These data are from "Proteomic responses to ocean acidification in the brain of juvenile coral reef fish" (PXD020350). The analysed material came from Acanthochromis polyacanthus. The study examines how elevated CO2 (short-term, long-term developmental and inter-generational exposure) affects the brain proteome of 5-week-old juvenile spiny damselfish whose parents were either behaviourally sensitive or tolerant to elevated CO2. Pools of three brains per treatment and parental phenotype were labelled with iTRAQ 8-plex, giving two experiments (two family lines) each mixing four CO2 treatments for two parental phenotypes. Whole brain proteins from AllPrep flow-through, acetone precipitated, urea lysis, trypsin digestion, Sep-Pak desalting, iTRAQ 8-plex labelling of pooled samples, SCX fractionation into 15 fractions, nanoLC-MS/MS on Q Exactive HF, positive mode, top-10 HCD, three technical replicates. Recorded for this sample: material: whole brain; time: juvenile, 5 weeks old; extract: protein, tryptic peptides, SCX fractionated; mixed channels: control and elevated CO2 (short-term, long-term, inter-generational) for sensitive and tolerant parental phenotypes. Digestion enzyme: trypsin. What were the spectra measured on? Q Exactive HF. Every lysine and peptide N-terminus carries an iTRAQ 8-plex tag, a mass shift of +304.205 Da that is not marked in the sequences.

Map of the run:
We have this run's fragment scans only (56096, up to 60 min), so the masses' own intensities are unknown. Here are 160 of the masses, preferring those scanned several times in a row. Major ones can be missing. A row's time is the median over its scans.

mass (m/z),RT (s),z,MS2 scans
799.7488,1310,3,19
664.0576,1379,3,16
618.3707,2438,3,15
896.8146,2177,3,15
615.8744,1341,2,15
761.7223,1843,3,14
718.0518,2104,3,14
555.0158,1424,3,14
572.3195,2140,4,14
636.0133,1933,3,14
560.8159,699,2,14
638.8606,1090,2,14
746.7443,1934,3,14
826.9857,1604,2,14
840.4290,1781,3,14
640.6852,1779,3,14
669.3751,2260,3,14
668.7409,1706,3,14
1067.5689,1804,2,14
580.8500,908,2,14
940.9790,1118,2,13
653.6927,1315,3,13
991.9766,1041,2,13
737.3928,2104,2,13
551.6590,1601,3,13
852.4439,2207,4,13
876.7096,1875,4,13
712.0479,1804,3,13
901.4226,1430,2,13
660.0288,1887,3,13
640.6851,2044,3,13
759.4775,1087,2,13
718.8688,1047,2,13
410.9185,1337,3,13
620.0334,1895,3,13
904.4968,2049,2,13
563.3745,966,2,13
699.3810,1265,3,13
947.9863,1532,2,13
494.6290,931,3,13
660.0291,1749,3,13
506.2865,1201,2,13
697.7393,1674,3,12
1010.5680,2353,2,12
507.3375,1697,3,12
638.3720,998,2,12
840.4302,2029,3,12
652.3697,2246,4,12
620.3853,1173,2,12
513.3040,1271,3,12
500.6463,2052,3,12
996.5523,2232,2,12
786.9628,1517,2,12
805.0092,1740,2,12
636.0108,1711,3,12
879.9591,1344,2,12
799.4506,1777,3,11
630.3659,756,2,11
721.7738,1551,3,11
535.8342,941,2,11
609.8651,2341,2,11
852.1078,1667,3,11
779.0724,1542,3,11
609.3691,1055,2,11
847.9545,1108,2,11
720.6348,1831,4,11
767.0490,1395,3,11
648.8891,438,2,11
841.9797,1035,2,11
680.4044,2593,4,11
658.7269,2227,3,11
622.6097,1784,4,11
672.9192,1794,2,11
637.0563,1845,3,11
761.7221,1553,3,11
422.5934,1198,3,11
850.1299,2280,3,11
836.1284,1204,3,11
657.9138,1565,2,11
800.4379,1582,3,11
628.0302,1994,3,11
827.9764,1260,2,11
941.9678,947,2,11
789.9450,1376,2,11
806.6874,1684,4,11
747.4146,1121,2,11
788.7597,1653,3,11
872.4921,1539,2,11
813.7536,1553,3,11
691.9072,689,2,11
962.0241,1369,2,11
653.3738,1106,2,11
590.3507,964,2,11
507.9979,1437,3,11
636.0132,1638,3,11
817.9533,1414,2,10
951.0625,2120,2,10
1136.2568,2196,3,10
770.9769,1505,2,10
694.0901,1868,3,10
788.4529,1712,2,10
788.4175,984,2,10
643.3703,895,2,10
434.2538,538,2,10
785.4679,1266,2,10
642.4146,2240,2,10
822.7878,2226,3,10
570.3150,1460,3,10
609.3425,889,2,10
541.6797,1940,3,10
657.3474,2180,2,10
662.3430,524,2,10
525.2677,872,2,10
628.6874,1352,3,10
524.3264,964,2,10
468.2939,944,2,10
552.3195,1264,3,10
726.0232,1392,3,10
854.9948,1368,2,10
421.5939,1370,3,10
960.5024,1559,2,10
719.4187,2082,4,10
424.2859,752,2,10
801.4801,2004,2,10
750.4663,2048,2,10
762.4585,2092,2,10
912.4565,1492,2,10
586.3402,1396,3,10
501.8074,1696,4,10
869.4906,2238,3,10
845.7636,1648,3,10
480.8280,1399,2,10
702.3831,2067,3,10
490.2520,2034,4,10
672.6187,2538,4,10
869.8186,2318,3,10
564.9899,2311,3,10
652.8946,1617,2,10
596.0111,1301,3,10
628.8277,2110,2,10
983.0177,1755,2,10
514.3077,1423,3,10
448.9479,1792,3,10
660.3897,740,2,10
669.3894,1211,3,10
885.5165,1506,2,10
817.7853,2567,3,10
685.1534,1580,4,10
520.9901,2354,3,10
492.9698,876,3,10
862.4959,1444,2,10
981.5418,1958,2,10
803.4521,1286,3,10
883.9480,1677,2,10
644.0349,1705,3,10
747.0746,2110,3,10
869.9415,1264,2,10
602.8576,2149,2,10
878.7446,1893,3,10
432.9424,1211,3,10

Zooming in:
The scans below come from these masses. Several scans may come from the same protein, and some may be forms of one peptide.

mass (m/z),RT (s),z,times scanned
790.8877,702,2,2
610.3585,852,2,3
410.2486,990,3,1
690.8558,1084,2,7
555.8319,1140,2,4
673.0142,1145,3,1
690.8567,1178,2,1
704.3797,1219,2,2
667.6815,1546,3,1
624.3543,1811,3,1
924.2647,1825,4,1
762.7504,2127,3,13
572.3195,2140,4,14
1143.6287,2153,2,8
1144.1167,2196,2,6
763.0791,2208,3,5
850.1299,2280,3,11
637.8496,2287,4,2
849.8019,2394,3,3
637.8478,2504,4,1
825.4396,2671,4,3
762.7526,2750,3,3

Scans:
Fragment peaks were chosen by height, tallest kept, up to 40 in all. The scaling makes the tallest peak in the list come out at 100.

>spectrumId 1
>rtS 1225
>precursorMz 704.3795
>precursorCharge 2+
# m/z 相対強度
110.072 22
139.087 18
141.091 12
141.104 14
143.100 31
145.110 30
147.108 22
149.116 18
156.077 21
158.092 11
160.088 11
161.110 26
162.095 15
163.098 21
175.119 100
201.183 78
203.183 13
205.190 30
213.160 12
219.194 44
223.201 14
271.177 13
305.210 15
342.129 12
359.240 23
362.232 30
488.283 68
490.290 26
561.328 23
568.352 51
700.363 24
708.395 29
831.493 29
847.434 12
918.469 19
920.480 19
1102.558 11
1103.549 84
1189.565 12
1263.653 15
Assigned peaks: 175.119 = y1, 359.240 = y3, 488.283 = y4, 700.363 = y6, 847.434 = y7, 918.469 = y8, 362.232 = b1, 490.290 = b2, 561.328 = b3, 708.395 = b4, 920.480 = b6, 158.092 = y1-NH3, 271.177 = y2-NH3, 1102.558 = b8-H2O, 342.129 = int PDE
Potential peptides:
- GQAFPDEALR [near certain, 99%]
Source protein: Thioredoxin-related transmembrane protein 1 (A0A3Q1FNQ6)

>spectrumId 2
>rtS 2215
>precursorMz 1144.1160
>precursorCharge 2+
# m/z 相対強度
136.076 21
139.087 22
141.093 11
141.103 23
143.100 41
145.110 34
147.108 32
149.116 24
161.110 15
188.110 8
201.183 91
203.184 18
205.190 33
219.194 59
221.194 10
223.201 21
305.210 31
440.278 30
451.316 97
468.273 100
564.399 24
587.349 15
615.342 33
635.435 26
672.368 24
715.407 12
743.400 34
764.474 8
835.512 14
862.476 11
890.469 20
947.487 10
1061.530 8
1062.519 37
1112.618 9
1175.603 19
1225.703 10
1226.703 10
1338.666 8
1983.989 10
Assigned peaks: 451.316 = y1, 564.399 = y2, 635.435 = y3, 764.474 = y4, 835.512 = y5, 1112.618 = y7, 1225.703 = y8, 468.273 = b1, 615.342 = b2, 672.368 = b3, 743.400 = b4, 890.469 = b5, 947.487 = b6, 1062.519 = b7, 1175.603 = b8, 1338.666 = b9, 440.278 = a1, 587.349 = a2, 715.407 = a4, 862.476 = a5, 136.076 = immonium Y, 305.210 = whole tag, 1226.703 = y8 13C
Potential peptides:
- YFGAFGN(deam)LYNAEAIK [near certain, 99%]
Source protein: Hemoglobin beta embryonic-2 (A0A3Q1EXF3) (or a close relative)

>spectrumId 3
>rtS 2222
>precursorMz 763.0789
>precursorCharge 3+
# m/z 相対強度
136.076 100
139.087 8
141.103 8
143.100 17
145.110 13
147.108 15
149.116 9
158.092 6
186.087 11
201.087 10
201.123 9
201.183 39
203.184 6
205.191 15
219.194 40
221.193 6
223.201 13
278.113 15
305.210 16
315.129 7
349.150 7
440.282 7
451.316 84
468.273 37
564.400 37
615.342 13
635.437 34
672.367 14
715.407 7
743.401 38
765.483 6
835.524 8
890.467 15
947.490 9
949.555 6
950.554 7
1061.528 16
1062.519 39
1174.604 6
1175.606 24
Same neutral mass as scan 2, at another charge and at about the same time. The peaks in common include that scan's b5, b6, b7, b8, y1, y2, y3 and y5.
Assigned peaks: 451.316 = y1, 564.400 = y2, 635.437 = y3, 835.524 = y5, 949.555 = y6, 468.273 = b1, 615.342 = b2, 672.367 = b3, 743.401 = b4, 890.467 = b5, 947.490 = b6, 1062.519 = b7, 1175.606 = b8, 440.282 = a1, 715.407 = a4, 158.092 = int NA-CO, 186.087 = int NA, 201.087 = int AE, 278.113 = int YN, 315.129 = int NAE, 349.150 = int YNA, 136.076 = immonium Y, 305.210 = whole tag
Potential peptides:
- YFGAFGN(deam)LYNAEAIK [very likely, 95%]
Source protein: Hemoglobin beta embryonic-2 (A0A3Q1EXF3) (or a close relative)

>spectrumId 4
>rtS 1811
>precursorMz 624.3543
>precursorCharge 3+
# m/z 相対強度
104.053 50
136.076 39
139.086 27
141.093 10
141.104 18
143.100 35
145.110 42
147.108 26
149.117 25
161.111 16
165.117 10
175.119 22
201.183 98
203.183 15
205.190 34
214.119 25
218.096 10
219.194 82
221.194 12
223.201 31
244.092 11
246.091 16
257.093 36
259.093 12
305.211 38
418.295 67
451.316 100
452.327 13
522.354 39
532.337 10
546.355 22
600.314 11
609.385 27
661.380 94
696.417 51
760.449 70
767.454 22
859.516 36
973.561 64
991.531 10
Assigned peaks: 451.316 = y1, 522.354 = y2, 609.385 = y3, 696.417 = y4, 767.454 = y5, 418.295 = b1, 546.355 = b2, 661.380 = b3, 760.449 = b4, 859.516 = b5, 973.561 = b6, 214.119 = int VN, 218.096 = int NM-CO, 244.092 = int QD, 246.091 = int NM, 104.053 = immonium M, 305.211 = whole tag
Potential peptides:
- IQDVVNMASSAK [near certain, 99%]
Source protein: Ubiquinone biosynthesis protein (A0A3Q1EW89)

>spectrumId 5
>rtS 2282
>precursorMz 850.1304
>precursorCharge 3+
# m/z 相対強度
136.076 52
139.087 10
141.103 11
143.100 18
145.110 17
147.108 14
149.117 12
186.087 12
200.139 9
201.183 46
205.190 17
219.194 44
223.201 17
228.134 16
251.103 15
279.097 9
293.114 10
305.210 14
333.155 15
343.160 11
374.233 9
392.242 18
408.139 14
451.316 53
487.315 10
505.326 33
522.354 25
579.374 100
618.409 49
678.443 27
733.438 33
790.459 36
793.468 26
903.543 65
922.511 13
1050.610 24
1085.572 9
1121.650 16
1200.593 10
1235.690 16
Assigned peaks: 451.316 = y1, 522.354 = y2, 579.374 = y3, 678.443 = y4, 793.468 = y5, 922.511 = y6, 1085.572 = y7, 1200.593 = y8, 392.242 = b1, 505.326 = b2, 618.409 = b3, 733.438 = b4, 790.459 = b5, 903.543 = b6, 1050.610 = b7, 1121.650 = b8, 1235.690 = b9, 487.315 = b2-H2O, 186.087 = int AN, 200.139 = int NL-CO, 228.134 = int NL, 251.103 = int DY-CO, 279.097 = int DY, 293.114 = int YE, 333.155 = int FAN, 343.160 = int NLD, 408.139 = int DYE, 136.076 = immonium Y, 305.210 = whole tag
Potential peptides:
- SIIN(deam)GIFANLDYEDVGAK [near certain, 99%]
Source protein: Hemoglobin beta embryonic-2 (A0A3Q1EXF3) (or a close relative)

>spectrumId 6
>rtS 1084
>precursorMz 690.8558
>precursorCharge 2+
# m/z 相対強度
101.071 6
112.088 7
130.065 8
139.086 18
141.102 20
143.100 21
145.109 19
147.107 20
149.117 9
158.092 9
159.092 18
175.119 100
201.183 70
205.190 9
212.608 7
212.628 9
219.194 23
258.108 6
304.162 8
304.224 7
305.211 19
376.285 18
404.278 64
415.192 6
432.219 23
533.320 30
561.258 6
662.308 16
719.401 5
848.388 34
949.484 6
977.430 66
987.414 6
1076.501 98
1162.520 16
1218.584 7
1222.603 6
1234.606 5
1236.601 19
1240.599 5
Assigned peaks: 175.119 = y1, 304.162 = y2, 432.219 = y3, 561.258 = y4, 662.308 = y5, 848.388 = y6, 977.430 = y7, 404.278 = b1, 533.320 = b2, 719.401 = b3, 949.484 = b5, 158.092 = y1-NH3, 415.192 = y3-NH3, 376.285 = a1, 258.108 = int EQ, 101.071 = immonium Q, 112.088 = immonium R-NH3, 159.092 = immonium W, 305.211 = whole tag
Potential peptides:
- VEWTEQER [near certain, 99%]
Source protein: Hemoglobin beta embryonic-2 (A0A3Q1EXF3) (or a close relative)

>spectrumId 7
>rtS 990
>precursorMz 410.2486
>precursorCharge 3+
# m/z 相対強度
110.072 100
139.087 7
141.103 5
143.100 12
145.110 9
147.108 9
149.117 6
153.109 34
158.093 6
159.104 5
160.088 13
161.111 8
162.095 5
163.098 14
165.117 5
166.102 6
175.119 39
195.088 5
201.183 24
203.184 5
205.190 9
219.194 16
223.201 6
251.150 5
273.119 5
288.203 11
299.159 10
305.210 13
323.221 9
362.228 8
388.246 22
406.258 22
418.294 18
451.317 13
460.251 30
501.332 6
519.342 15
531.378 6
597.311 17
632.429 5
Assigned peaks: 175.119 = y1, 460.251 = y4, 597.311 = y5, 299.159 = y5²⁺, 406.258 = b1, 519.342 = b2, 632.429 = b3, 158.093 = y1-NH3, 273.119 = y2-NH3, 501.332 = b2-H2O, 195.088 = int HG, 251.150 = int LH, 110.072 = immonium H
Potential peptides:
- TILHGLDR [near certain, 99%]
Source protein: a variant or close relative of Hemoglobin beta embryonic-2 (A0A3Q1EXF3)

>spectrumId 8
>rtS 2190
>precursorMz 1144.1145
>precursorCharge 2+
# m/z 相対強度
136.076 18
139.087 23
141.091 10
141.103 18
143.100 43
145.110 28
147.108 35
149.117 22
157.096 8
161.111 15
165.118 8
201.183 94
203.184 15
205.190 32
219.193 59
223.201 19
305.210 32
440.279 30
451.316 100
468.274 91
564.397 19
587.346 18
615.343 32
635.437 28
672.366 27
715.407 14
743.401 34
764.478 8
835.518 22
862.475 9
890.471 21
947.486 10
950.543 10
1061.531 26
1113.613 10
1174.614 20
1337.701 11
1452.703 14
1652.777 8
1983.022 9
Same neutral mass as scan 3, at another charge. A modification may sit on another residue here, which would move the fragments between the two sites. Recurring here: that scan's b3, b4, b5, b6, y1, y2, y3 and y5.
Assigned peaks: 451.316 = y1, 564.397 = y2, 635.437 = y3, 764.478 = y4, 835.518 = y5, 950.543 = y6, 1113.613 = y7, 468.274 = b1, 615.343 = b2, 672.366 = b3, 743.401 = b4, 890.471 = b5, 947.486 = b6, 1061.531 = b7, 1174.614 = b8, 1452.703 = b10, 1652.777 = b12, 440.279 = a1, 587.346 = a2, 715.407 = a4, 862.475 = a5, 136.076 = immonium Y, 305.210 = whole tag
Potential peptides:
- YFGAFGNLYN(deam)AEAIK [near certain, 99%]
Source protein: Hemoglobin beta embryonic-2 (A0A3Q1EXF3) (or a close relative)

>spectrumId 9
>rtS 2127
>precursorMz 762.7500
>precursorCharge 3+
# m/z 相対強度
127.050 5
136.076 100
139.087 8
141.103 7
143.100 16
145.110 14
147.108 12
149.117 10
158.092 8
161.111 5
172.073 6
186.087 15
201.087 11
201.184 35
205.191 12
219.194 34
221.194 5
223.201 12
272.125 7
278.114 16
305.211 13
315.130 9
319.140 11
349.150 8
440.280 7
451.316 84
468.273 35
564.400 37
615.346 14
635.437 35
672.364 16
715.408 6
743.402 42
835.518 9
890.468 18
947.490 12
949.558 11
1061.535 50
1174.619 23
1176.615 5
Relative to scan 8, this peptide measures about 0.99 Da lighter. The peaks in common include scan 8's b5, b6, b7, b8, y1, y2, y3 and y5. Shifted by that mass: that scan's y6 to 949.558.
Assigned peaks: 451.316 = y1, 564.400 = y2, 635.437 = y3, 835.518 = y5, 949.558 = y6, 468.273 = b1, 615.346 = b2, 672.364 = b3, 743.402 = b4, 890.468 = b5, 947.490 = b6, 1061.535 = b7, 1174.619 = b8, 440.280 = a1, 715.408 = a4, 158.092 = int NA-CO, 172.073 = int GN, 186.087 = int NA, 201.087 = int AE, 272.125 = int AEA, 278.114 = int YN, 315.130 = int NAE, 319.140 = int FGN, 349.150 = int YNA, 136.076 = immonium Y, 305.211 = whole tag
Potential peptides:
- YFGAFGNLYNAEAIK [near certain, 99%]
Source protein: Hemoglobin beta embryonic-2 (A0A3Q1EXF3) (or a close relative)

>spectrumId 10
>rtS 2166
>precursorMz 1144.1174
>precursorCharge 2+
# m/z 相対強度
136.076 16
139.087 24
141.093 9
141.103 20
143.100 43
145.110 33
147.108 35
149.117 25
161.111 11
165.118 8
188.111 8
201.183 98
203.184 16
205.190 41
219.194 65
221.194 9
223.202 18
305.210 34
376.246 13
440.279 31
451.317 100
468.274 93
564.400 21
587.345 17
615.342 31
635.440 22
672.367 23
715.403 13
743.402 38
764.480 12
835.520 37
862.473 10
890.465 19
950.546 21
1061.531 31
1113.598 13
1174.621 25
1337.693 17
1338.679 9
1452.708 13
Same precursor as scan 2. A modification may sit on another residue here, which would move the fragments between the two sites. Shared peaks include that scan's b3, b4, b5, y1, y2, y3, y4 and y5.
Assigned peaks: 451.317 = y1, 564.400 = y2, 635.440 = y3, 764.480 = y4, 835.520 = y5, 950.546 = y6, 1113.598 = y7, 468.274 = b1, 615.342 = b2, 672.367 = b3, 743.402 = b4, 890.465 = b5, 1061.531 = b7, 1174.621 = b8, 1337.693 = b9, 1452.708 = b10, 440.279 = a1, 587.345 = a2, 715.403 = a4, 862.473 = a5, 136.076 = immonium Y, 305.210 = whole tag
Potential peptides:
- YFGAFGNLYN(deam)AEAIK [near certain, 99%]
Source protein: Hemoglobin beta embryonic-2 (A0A3Q1EXF3) (or a close relative)

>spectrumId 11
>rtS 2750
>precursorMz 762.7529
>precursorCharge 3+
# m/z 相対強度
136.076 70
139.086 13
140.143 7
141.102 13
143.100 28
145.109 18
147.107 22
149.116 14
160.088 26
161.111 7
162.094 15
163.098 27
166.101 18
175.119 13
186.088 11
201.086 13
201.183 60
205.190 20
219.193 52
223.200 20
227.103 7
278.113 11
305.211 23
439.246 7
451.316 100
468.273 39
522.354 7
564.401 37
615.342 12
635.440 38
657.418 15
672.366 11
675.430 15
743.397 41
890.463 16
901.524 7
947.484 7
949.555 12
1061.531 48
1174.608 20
Same precursor as scan 9, but 10 min later. The peaks in common include that scan's b5, b6, b7, b8, y1, y2, y3 and y6.
Assigned peaks: 451.316 = y1, 564.401 = y2, 635.440 = y3, 949.555 = y6, 468.273 = b1, 615.342 = b2, 672.366 = b3, 743.397 = b4, 890.463 = b5, 947.484 = b6, 1061.531 = b7, 1174.608 = b8, 186.088 = int NA, 201.086 = int AE, 278.113 = int YN, 136.076 = immonium Y, 305.211 = whole tag
Potential peptides:
- YFGAFGNLYNAEAIK [near certain, 99%]
Source protein: Hemoglobin beta embryonic-2 (A0A3Q1EXF3) (or a close relative)

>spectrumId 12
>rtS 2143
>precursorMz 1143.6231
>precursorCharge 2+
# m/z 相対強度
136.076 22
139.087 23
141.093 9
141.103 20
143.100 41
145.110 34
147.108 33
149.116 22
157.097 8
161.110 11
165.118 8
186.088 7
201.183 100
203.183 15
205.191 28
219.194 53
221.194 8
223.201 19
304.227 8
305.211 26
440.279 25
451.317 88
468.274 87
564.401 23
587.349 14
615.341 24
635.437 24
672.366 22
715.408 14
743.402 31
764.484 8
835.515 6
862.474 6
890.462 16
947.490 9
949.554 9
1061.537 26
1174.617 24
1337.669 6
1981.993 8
The same neutral mass as scan 9, in a different charge state and at about the same time. Shared peaks include that scan's b6, b7, b8, y1, y2, y3, y5 and y6.
Assigned peaks: 451.317 = y1, 564.401 = y2, 635.437 = y3, 764.484 = y4, 835.515 = y5, 949.554 = y6, 468.274 = b1, 615.341 = b2, 672.366 = b3, 743.402 = b4, 890.462 = b5, 947.490 = b6, 1061.537 = b7, 1174.617 = b8, 1337.669 = b9, 440.279 = a1, 587.349 = a2, 715.408 = a4, 862.474 = a5, 186.088 = int NA, 136.076 = immonium Y, 305.211 = whole tag
Potential peptides:
- YFGAFGNLYNAEAIK [near certain, 99%]
Source protein: Hemoglobin beta embryonic-2 (A0A3Q1EXF3) (or a close relative)

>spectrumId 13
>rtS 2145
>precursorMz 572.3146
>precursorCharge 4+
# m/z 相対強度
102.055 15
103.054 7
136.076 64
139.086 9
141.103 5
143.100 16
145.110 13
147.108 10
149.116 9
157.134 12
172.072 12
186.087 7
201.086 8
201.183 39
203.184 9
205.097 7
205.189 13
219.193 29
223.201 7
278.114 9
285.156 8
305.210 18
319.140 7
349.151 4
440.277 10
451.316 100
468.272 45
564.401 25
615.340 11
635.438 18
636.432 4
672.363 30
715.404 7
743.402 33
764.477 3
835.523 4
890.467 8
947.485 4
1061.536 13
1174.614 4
Same neutral mass as scan 9, in a different charge state and at about the same time. Shared peaks include scan 9's b5, b6, b7, b8, y1, y2, y3 and y5.
Assigned peaks: 451.316 = y1, 564.401 = y2, 635.438 = y3, 764.477 = y4, 835.523 = y5, 468.272 = b1, 615.340 = b2, 672.363 = b3, 743.402 = b4, 890.467 = b5, 947.485 = b6, 1061.536 = b7, 1174.614 = b8, 440.277 = a1, 715.404 = a4, 172.072 = int GN, 186.087 = int NA, 201.086 = int AE, 205.097 = int FG, 278.114 = int YN, 285.156 = int GNL, 319.140 = int FGN, 349.151 = int YNA, 102.055 = immonium E, 136.076 = immonium Y, 305.210 = whole tag
Potential peptides:
- YFGAFGNLYNAEAIK [near certain, 99%]
Source protein: Hemoglobin beta embryonic-2 (A0A3Q1EXF3) (or a close relative)

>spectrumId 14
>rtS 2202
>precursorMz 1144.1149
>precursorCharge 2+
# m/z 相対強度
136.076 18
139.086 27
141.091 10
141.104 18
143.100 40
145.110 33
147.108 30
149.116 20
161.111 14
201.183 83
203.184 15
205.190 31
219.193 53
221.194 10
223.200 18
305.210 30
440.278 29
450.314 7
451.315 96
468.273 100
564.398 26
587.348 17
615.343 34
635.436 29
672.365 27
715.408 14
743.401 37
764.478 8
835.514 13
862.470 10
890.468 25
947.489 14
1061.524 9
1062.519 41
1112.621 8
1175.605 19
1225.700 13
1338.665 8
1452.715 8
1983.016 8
Same neutral mass as scan 3, in a different charge state and at about the same time. Shared peaks include scan 3's b5, b6, b7, b8, y1, y2, y3 and y5.
Assigned peaks: 451.315 = y1, 564.398 = y2, 635.436 = y3, 764.478 = y4, 835.514 = y5, 1112.621 = y7, 1225.700 = y8, 468.273 = b1, 615.343 = b2, 672.365 = b3, 743.401 = b4, 890.468 = b5, 947.489 = b6, 1062.519 = b7, 1175.605 = b8, 1338.665 = b9, 1452.715 = b10, 440.278 = a1, 587.348 = a2, 715.408 = a4, 862.470 = a5, 136.076 = immonium Y, 305.210 = whole tag
Potential peptides:
- YFGAFGN(deam)LYNAEAIK [near certain, 99%]
Source protein: Hemoglobin beta embryonic-2 (A0A3Q1EXF3) (or a close relative)

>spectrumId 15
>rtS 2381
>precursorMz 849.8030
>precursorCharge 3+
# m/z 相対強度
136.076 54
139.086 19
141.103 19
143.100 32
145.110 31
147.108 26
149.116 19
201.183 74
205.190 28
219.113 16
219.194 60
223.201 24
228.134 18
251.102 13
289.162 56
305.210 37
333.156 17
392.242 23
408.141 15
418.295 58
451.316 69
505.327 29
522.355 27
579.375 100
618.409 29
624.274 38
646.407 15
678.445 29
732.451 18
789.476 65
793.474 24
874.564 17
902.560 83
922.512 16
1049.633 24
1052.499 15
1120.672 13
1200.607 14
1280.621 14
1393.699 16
Compared with scan 5, the neutral mass is about 0.98 Da lighter. The peaks in common include scan 5's b3, y1, y2, y3, y4, y5, y6 and y8. Moved by the same mass: scan 5's b4 to 732.451, b5 to 789.476, b6 to 902.560, b7 to 1049.633, b8 to 1120.672.
Assigned peaks: 451.316 = y1, 522.355 = y2, 579.375 = y3, 678.445 = y4, 793.474 = y5, 922.512 = y6, 1200.607 = y8, 392.242 = b1, 505.327 = b2, 618.409 = b3, 732.451 = b4, 789.476 = b5, 902.560 = b6, 1049.633 = b7, 1120.672 = b8, 874.564 = a6, 219.113 = int FA, 228.134 = int IN, 333.156 = int FAN, 408.141 = int DYE, 136.076 = immonium Y, 305.210 = whole tag
Potential peptides:
- SIINGIFANLDYEDVGAK [near certain, 99%]
Source protein: Hemoglobin beta embryonic-2 (A0A3Q1EXF3) (or a close relative)

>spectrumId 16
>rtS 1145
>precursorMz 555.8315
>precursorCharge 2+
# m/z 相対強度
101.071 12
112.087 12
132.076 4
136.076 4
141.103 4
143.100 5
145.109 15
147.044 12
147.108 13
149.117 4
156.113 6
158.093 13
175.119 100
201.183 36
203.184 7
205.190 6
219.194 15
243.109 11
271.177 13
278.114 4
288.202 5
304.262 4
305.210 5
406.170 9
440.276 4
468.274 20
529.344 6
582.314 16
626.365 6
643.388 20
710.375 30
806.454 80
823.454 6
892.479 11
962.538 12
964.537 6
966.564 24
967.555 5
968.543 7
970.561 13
Assigned peaks: none
Potential peptides: no reliable match

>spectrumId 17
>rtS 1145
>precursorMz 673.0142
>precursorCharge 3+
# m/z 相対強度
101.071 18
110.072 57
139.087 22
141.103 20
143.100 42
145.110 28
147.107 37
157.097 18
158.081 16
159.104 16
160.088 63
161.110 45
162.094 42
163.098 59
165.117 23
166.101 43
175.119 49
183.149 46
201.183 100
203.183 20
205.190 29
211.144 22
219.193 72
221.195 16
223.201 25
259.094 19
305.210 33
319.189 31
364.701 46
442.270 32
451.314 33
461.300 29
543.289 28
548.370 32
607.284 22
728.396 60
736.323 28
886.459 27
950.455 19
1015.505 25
Assigned peaks: 175.119 = y1, 607.284 = y5, 736.323 = y6, 950.455 = y8, 442.270 = b1, 728.396 = b4, 364.701 = b4²⁺, 543.289 = y5-CH4SO, 886.459 = y8-CH4SO, 1015.505 = y9-CH4SO, 101.071 = immonium Q, 110.072 = immonium H, 305.210 = whole tag
Potential peptides:
- HTGQPLETIEGVM(ox)ER [very likely, 90%]
Source protein: ATP-dependent Clp protease proteolytic subunit (A0A3Q1FCS0)

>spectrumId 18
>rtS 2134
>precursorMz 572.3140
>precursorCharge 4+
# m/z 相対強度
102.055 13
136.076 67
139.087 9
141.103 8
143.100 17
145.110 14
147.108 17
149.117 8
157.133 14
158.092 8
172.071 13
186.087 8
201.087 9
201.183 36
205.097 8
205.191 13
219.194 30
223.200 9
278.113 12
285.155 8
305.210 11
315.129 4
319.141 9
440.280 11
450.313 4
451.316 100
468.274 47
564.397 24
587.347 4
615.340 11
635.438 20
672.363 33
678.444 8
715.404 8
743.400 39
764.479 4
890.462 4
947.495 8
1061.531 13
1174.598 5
The same neutral mass as scan 9, in a different charge state and at about the same time. The peaks in common include scan 9's b3, b4, b5, b6, b7, y1, y2 and y3.
Assigned peaks: 451.316 = y1, 564.397 = y2, 635.438 = y3, 764.479 = y4, 468.274 = b1, 615.340 = b2, 672.363 = b3, 743.400 = b4, 890.462 = b5, 947.495 = b6, 1061.531 = b7, 440.280 = a1, 587.347 = a2, 715.404 = a4, 158.092 = int NA-CO, 172.071 = int GN, 186.087 = int NA, 201.087 = int AE, 205.097 = int FG, 278.113 = int YN, 285.155 = int GNL, 315.129 = int NAE, 319.141 = int FGN, 102.055 = immonium E, 136.076 = immonium Y, 305.210 = whole tag
Potential peptides:
- YFGAFGNLYNAEAIK [near certain, 99%]
Source protein: Hemoglobin beta embryonic-2 (A0A3Q1EXF3) (or a close relative)

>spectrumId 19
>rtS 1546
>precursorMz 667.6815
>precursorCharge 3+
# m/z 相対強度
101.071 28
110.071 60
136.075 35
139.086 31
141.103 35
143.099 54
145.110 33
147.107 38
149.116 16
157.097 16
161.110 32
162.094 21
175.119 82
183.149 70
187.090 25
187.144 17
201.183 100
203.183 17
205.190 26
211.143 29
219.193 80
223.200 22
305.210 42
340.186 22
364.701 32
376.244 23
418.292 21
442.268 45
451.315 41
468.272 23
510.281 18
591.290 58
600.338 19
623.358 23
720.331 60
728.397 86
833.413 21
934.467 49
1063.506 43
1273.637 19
Compared with scan 17, the neutral mass is about 16.00 Da lighter. Recurring here: that scan's b1, b4, b4²⁺ and y1. Shifted by that mass: that scan's y5 to 591.290, y6 to 720.331, y8 to 934.467.
Assigned peaks: 175.119 = y1, 591.290 = y5, 720.331 = y6, 833.413 = y7, 934.467 = y8, 1063.506 = y9, 1273.637 = y11, 442.268 = b1, 600.338 = b3, 728.397 = b4, 364.701 = b4²⁺, 340.186 = int PLE, 101.071 = immonium Q, 110.071 = immonium H, 305.210 = whole tag
Potential peptides:
- HTGQPLETIEGVMER [near certain, 99%]
Source protein: ATP-dependent Clp protease proteolytic subunit (A0A3Q1FCS0)

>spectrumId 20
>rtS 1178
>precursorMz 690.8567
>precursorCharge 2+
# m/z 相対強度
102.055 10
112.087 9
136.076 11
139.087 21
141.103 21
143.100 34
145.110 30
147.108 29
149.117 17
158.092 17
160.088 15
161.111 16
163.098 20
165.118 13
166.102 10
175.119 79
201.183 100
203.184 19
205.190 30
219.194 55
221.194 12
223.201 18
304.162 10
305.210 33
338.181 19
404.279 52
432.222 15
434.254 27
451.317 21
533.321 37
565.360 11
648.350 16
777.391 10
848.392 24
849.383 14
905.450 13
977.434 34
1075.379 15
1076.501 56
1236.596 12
Same precursor as scan 6, but 2 min later. Recurring here: scan 6's b1, b2, y1, y2, y3, y6 and y7.
Assigned peaks: 175.119 = y1, 304.162 = y2, 432.222 = y3, 848.392 = y6, 977.434 = y7, 404.279 = b1, 533.321 = b2, 158.092 = y1-NH3, 102.055 = immonium E, 112.087 = immonium R-NH3, 305.210 = whole tag
Potential peptides:
- VEWTEQER [near certain, 99%]
Source protein: Hemoglobin beta embryonic-2 (A0A3Q1EXF3) (or a close relative)

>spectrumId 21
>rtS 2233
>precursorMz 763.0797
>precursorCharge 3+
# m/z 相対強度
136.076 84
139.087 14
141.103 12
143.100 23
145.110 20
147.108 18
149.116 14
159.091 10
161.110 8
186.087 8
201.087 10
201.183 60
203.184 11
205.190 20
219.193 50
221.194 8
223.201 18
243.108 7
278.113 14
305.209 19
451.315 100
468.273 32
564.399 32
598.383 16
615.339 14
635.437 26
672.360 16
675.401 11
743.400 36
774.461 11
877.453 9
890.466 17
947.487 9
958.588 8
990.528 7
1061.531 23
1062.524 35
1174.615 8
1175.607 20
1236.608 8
Same neutral mass as scan 2, at another charge and at about the same time. A modification may sit on another residue here, which would move the fragments between the two sites. Shared peaks include scan 2's b2, b3, b4, b5, b6, y1, y2 and y3.
Assigned peaks: 451.315 = y1, 564.399 = y2, 635.437 = y3, 468.273 = b1, 615.339 = b2, 672.360 = b3, 743.400 = b4, 890.466 = b5, 947.487 = b6, 1061.531 = b7, 1174.615 = b8, 201.087 = int AE, 136.076 = immonium Y, 305.209 = whole tag
Potential peptides:
- YFGAFGNLYN(deam)AEAIK [toss-up, 55%]
- YFGAFGNLYNAEAIK isolated at M+1 [long shot, 25%]
- YFGAFGN(deam)LYNAEAIK [long shot, 10%]
Source protein: Hemoglobin beta embryonic-2 (A0A3Q1EXF3) (or a close relative)

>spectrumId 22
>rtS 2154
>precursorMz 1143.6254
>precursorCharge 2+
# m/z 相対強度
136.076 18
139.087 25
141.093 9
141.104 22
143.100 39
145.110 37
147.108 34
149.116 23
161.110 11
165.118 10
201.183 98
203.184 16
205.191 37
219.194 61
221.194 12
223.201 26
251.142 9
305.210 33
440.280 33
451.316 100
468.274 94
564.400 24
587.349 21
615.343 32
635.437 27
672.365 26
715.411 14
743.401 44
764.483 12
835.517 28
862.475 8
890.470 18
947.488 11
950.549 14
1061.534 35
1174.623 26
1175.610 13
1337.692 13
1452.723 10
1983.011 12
The same neutral mass as scan 11, in a different charge state, but 10 min earlier. Shared peaks include scan 11's b4, b5, b6, b7, b8, y1, y2 and y3.
Assigned peaks: 451.316 = y1, 564.400 = y2, 635.437 = y3, 764.483 = y4, 835.517 = y5, 468.274 = b1, 615.343 = b2, 672.365 = b3, 743.401 = b4, 890.470 = b5, 947.488 = b6, 1061.534 = b7, 1174.623 = b8, 1337.692 = b9, 440.280 = a1, 587.349 = a2, 715.411 = a4, 862.475 = a5, 136.076 = immonium Y, 305.210 = whole tag
Potential peptides:
- YFGAFGNLYNAEAIK [near certain, 99%]
Source protein: Hemoglobin beta embryonic-2 (A0A3Q1EXF3) (or a close relative)

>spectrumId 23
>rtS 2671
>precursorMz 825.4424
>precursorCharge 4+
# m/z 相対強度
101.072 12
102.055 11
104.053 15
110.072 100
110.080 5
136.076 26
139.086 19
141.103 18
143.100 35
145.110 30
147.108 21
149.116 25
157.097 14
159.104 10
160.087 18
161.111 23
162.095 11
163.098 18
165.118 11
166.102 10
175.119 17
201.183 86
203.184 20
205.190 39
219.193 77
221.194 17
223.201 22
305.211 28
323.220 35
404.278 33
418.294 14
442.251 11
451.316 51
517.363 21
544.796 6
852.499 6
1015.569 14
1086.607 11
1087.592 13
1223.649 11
Assigned peaks: none
Potential peptides: unassigned

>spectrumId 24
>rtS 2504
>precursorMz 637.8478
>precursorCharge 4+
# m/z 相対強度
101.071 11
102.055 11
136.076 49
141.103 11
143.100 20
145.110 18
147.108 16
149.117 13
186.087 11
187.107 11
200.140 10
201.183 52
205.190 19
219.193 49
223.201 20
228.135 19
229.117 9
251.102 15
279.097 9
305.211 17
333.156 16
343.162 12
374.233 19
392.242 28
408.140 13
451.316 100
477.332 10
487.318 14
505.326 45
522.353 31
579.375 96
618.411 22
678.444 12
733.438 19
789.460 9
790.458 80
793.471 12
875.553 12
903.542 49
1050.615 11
The same neutral mass as scan 5, at another charge, but 4 min later. Recurring here: scan 5's b5, b6, b7, y1, y2, y3, y4 and y5.
Assigned peaks: 451.316 = y1, 522.353 = y2, 579.375 = y3, 678.444 = y4, 793.471 = y5, 392.242 = b1, 505.326 = b2, 618.411 = b3, 733.438 = b4, 790.458 = b5, 903.542 = b6, 1050.615 = b7, 487.318 = b2-H2O, 477.332 = a2, 875.553 = a6, 186.087 = int AN, 200.140 = int NL-CO, 228.135 = int NL, 229.117 = int IN(deam), 251.102 = int DY-CO, 279.097 = int DY, 333.156 = int FAN, 343.162 = int NLD, 408.140 = int DYE, 102.055 = immonium E, 136.076 = immonium Y, 305.211 = whole tag
Potential peptides:
- SIIN(deam)GIFANLDYEDVGAK [near certain, 99%]
Source protein: Hemoglobin beta embryonic-2 (A0A3Q1EXF3) (or a close relative)

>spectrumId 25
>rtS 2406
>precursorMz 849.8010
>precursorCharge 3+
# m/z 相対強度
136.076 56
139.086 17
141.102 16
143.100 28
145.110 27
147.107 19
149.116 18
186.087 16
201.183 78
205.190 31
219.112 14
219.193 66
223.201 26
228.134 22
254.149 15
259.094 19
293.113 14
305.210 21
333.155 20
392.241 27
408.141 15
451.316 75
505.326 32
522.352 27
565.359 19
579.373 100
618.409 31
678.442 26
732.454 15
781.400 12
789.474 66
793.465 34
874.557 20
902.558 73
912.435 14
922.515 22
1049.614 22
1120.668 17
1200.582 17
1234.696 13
The same precursor as scan 15 and at about the same time. Recurring here: that scan's b8, y1, y2, y3, y4, y5, y6 and y8.
Assigned peaks: 451.316 = y1, 522.352 = y2, 579.373 = y3, 678.442 = y4, 793.465 = y5, 922.515 = y6, 1200.582 = y8, 392.241 = b1, 505.326 = b2, 618.409 = b3, 732.454 = b4, 789.474 = b5, 902.558 = b6, 1049.614 = b7, 1120.668 = b8, 1234.696 = b9, 874.557 = a6, 186.087 = int AN, 219.112 = int FA, 228.134 = int IN, 293.113 = int YE, 333.155 = int FAN, 408.141 = int DYE, 136.076 = immonium Y, 305.210 = whole tag
Potential peptides:
- SIINGIFANLDYEDVGAK [near certain, 99%]
Source protein: Hemoglobin beta embryonic-2 (A0A3Q1EXF3) (or a close relative)

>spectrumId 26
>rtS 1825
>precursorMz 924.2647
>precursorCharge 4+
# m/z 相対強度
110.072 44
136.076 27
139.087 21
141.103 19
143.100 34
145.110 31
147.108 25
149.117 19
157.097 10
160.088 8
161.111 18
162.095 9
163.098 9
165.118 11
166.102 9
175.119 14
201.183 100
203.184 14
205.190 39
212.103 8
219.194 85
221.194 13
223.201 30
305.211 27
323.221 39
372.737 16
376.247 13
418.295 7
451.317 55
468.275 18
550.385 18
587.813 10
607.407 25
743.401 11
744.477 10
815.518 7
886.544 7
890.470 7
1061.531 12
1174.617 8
Assigned peaks: 451.317 = y1, 550.385 = y2, 607.407 = y3, 372.737 = y4²⁺, 886.544 = y6, 468.275 = b1, 743.401 = b4, 890.470 = b5, 1061.531 = b7, 1174.617 = b8, 110.072 = immonium H, 136.076 = immonium Y, 305.211 = whole tag
Potential peptides:
- YFGAFGNLYNAEAIKTNPNIAAHGVK isolated at M+1 [likely, 80%]
Source protein: Hemoglobin beta embryonic-2 (A0A3Q1EXF3) (or a close relative), if the peptide is right

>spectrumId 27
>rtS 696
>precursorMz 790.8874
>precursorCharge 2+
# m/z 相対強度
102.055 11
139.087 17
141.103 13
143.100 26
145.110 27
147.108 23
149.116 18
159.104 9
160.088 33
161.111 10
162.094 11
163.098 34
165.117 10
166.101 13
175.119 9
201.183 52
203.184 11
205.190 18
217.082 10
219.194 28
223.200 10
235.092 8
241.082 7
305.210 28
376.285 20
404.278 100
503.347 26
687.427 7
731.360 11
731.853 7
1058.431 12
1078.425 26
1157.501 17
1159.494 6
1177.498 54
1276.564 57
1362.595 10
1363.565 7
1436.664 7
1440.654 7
Assigned peaks: 235.092 = y2, 1078.425 = y9, 1177.498 = y10, 404.278 = b1, 503.347 = b2, 731.360 = b10²⁺, 102.055 = y1-H2O, 217.082 = y2-H2O, 1159.494 = y10-H2O, 376.285 = a1, 305.210 = whole tag
Potential peptides:
- VVGNREEEEDT [very likely, 90%]
Source protein: Thioredoxin-related transmembrane protein 1 (A0A3Q1FNQ6)

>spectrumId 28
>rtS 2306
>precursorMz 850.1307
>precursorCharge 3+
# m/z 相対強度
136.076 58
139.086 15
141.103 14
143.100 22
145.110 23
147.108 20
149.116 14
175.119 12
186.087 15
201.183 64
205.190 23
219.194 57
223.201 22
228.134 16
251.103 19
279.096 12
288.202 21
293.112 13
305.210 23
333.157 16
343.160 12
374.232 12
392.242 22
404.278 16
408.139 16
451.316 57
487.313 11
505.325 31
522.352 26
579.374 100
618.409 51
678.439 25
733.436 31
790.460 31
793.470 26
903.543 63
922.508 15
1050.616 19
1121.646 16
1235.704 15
The same precursor as scan 5 and at about the same time. The peaks in common include scan 5's b8, b9, y1, y2, y3, y4, y5 and y6.
Assigned peaks: 451.316 = y1, 522.352 = y2, 579.374 = y3, 678.439 = y4, 793.470 = y5, 922.508 = y6, 392.242 = b1, 505.325 = b2, 618.409 = b3, 733.436 = b4, 790.460 = b5, 903.543 = b6, 1050.616 = b7, 1121.646 = b8, 1235.704 = b9, 487.313 = b2-H2O, 186.087 = int AN, 228.134 = int NL, 251.103 = int DY-CO, 279.096 = int DY, 293.112 = int YE, 333.157 = int FAN, 343.160 = int NLD, 408.139 = int DYE, 136.076 = immonium Y, 305.210 = whole tag
Potential peptides:
- SIIN(deam)GIFANLDYEDVGAK [near certain, 99%]
Source protein: Hemoglobin beta embryonic-2 (A0A3Q1EXF3) (or a close relative)

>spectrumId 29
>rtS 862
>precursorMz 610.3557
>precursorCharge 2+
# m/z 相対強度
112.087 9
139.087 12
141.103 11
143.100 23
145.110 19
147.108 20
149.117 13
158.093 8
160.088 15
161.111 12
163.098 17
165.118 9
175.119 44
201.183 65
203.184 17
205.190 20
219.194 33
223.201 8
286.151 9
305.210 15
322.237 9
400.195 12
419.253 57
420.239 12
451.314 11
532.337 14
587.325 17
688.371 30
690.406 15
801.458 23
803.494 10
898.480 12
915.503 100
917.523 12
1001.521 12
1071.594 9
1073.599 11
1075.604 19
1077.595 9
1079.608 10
Assigned peaks: 175.119 = y1, 587.325 = y5, 688.371 = y6, 801.458 = y7, 419.253 = b1, 532.337 = b2, 690.406 = b4, 803.494 = b5, 917.523 = b6, 158.093 = y1-NH3, 286.151 = y2-NH3, 400.195 = y3-NH3, 112.087 = immonium R-NH3, 305.210 = whole tag
Potential peptides:
- NLTGLNQR [near certain, 99%]
Source protein: Ubiquinone biosynthesis protein (A0A3Q1EW89)

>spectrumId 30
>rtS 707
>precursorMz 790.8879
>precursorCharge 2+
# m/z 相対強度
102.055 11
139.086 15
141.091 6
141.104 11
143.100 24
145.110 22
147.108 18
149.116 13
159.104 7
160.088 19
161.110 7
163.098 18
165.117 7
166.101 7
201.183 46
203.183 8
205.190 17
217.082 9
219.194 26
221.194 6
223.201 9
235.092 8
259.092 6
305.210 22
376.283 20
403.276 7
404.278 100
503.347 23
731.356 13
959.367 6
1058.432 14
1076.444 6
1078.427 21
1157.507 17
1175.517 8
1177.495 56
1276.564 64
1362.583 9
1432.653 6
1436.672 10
Same precursor as scan 27 and at about the same time. The peaks in common include that scan's b1, b2, b10²⁺, y2, y9 and y10.
Assigned peaks: 235.092 = y2, 1078.427 = y9, 1177.495 = y10, 404.278 = b1, 503.347 = b2, 731.356 = b10²⁺, 102.055 = y1-H2O, 217.082 = y2-H2O, 376.283 = a1, 305.210 = whole tag
Potential peptides:
- VVGNREEEEDT [very likely, 90%]
Source protein: Thioredoxin-related transmembrane protein 1 (A0A3Q1FNQ6)

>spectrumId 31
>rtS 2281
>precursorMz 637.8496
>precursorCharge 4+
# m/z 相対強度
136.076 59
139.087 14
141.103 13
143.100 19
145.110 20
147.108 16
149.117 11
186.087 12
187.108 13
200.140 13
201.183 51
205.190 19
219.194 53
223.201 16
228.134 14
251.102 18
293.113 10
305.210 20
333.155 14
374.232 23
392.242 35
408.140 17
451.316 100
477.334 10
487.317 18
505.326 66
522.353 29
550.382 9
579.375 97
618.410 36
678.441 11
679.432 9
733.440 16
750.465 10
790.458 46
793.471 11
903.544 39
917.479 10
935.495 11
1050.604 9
The same neutral mass as scan 5, in a different charge state and at about the same time. Recurring here: that scan's b5, b6, b7, y1, y2, y3, y4 and y5.
Assigned peaks: 451.316 = y1, 522.353 = y2, 579.375 = y3, 678.441 = y4, 793.471 = y5, 392.242 = b1, 505.326 = b2, 618.410 = b3, 733.440 = b4, 790.458 = b5, 903.544 = b6, 1050.604 = b7, 487.317 = b2-H2O, 477.334 = a2, 186.087 = int AN, 200.140 = int NL-CO, 228.134 = int NL, 293.113 = int YE, 333.155 = int FAN, 408.140 = int DYE, 136.076 = immonium Y, 305.210 = whole tag
Potential peptides:
- SIIN(deam)GIFANLDYEDVGAK [near certain, 99%]
Source protein: Hemoglobin beta embryonic-2 (A0A3Q1EXF3) (or a close relative)

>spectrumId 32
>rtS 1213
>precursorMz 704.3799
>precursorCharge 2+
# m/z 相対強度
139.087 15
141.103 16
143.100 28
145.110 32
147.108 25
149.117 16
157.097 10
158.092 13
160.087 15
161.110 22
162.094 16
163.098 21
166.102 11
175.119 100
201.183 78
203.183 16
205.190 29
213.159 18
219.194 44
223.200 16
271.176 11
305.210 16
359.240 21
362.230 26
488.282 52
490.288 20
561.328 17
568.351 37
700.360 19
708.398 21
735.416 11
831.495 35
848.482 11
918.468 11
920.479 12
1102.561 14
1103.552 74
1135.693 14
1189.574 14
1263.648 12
Same precursor as scan 1 and at about the same time. Shared peaks include scan 1's b3, b4, b6, y1, y3, y4, y6 and y8.
Assigned peaks: 175.119 = y1, 359.240 = y3, 488.282 = y4, 700.360 = y6, 918.468 = y8, 362.230 = b1, 490.288 = b2, 561.328 = b3, 708.398 = b4, 920.479 = b6, 158.092 = y1-NH3, 271.176 = y2-NH3
Potential peptides:
- GQAFPDEALR [near certain, 99%]
Source protein: Thioredoxin-related transmembrane protein 1 (A0A3Q1FNQ6)

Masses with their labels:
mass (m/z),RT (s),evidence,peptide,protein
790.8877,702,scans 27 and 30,VVGNREEEEDT,Thioredoxin-related transmembrane protein 1 (A0A3Q1FNQ6)
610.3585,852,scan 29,NLTGLNQR,Ubiquinone biosynthesis protein (A0A3Q1EW89)
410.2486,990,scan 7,TILHGLDR,a variant or close relative of Hemoglobin beta embryonic-2 (A0A3Q1EXF3)
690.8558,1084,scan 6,VEWTEQER,Hemoglobin beta embryonic-2 (A0A3Q1EXF3) (or a close relative)
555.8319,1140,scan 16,not assigned,-
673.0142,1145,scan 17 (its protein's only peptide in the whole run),HTGQPLETIEGVM(ox)ER,ATP-dependent Clp protease proteolytic subunit (A0A3Q1FCS0) (rests on one peptide)
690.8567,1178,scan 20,VEWTEQER,Hemoglobin beta embryonic-2 (A0A3Q1EXF3) (or a close relative)
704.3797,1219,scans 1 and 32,GQAFPDEALR,Thioredoxin-related transmembrane protein 1 (A0A3Q1FNQ6)
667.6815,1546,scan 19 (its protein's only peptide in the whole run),HTGQPLETIEGVMER,ATP-dependent Clp protease proteolytic subunit (A0A3Q1FCS0) (rests on one peptide)
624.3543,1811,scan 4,IQDVVNMASSAK,Ubiquinone biosynthesis protein (A0A3Q1EW89)
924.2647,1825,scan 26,YFGAFGNLYNAEAIKTNPNIAAHGVK isolated at M+1 (uncertain),"Hemoglobin beta embryonic-2 (A0A3Q1EXF3) (or a close relative), if the peptide is right"
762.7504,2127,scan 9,YFGAFGNLYNAEAIK,Hemoglobin beta embryonic-2 (A0A3Q1EXF3) (or a close relative)
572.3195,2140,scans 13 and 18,YFGAFGNLYNAEAIK,Hemoglobin beta embryonic-2 (A0A3Q1EXF3) (or a close relative)
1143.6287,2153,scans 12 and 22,YFGAFGNLYNAEAIK,Hemoglobin beta embryonic-2 (A0A3Q1EXF3) (or a close relative)
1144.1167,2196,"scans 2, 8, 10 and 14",YFGAFGNLYN(deam)AEAIK,Hemoglobin beta embryonic-2 (A0A3Q1EXF3) (or a close relative)
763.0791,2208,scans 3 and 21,YFGAFGN(deam)LYNAEAIK,Hemoglobin beta embryonic-2 (A0A3Q1EXF3) (or a close relative)
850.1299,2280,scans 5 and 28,SIIN(deam)GIFANLDYEDVGAK,Hemoglobin beta embryonic-2 (A0A3Q1EXF3) (or a close relative)
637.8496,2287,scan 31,SIIN(deam)GIFANLDYEDVGAK,Hemoglobin beta embryonic-2 (A0A3Q1EXF3) (or a close relative)
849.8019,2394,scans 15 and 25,SIINGIFANLDYEDVGAK,Hemoglobin beta embryonic-2 (A0A3Q1EXF3) (or a close relative)
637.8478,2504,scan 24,SIIN(deam)GIFANLDYEDVGAK,Hemoglobin beta embryonic-2 (A0A3Q1EXF3) (or a close relative)
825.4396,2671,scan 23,not assigned,-
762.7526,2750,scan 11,YFGAFGNLYNAEAIK,Hemoglobin beta embryonic-2 (A0A3Q1EXF3) (or a close relative)

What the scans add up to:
- Scans 1, 27, 30 and 32: 2 peptides of Thioredoxin-related transmembrane protein 1 (A0A3Q1FNQ6). These scans cover residues 296-305 and 308-318 of its 318 residues.
- Scans 2, 3, 5, 6, 7, 8, 9, 10, 11, 12, 13, 14, 15, 18, 20, 21, 22, 24, 25, 28 and 31: 4 peptides of Hemoglobin beta embryonic-2 (A0A3Q1EXF3) or of its close relatives. Scan 26 may belong here too.
- Scans 4 and 29: 2 peptides of Ubiquinone biosynthesis protein (A0A3Q1EW89). These scans cover residues 301-312 and 334-341 of its 342 residues.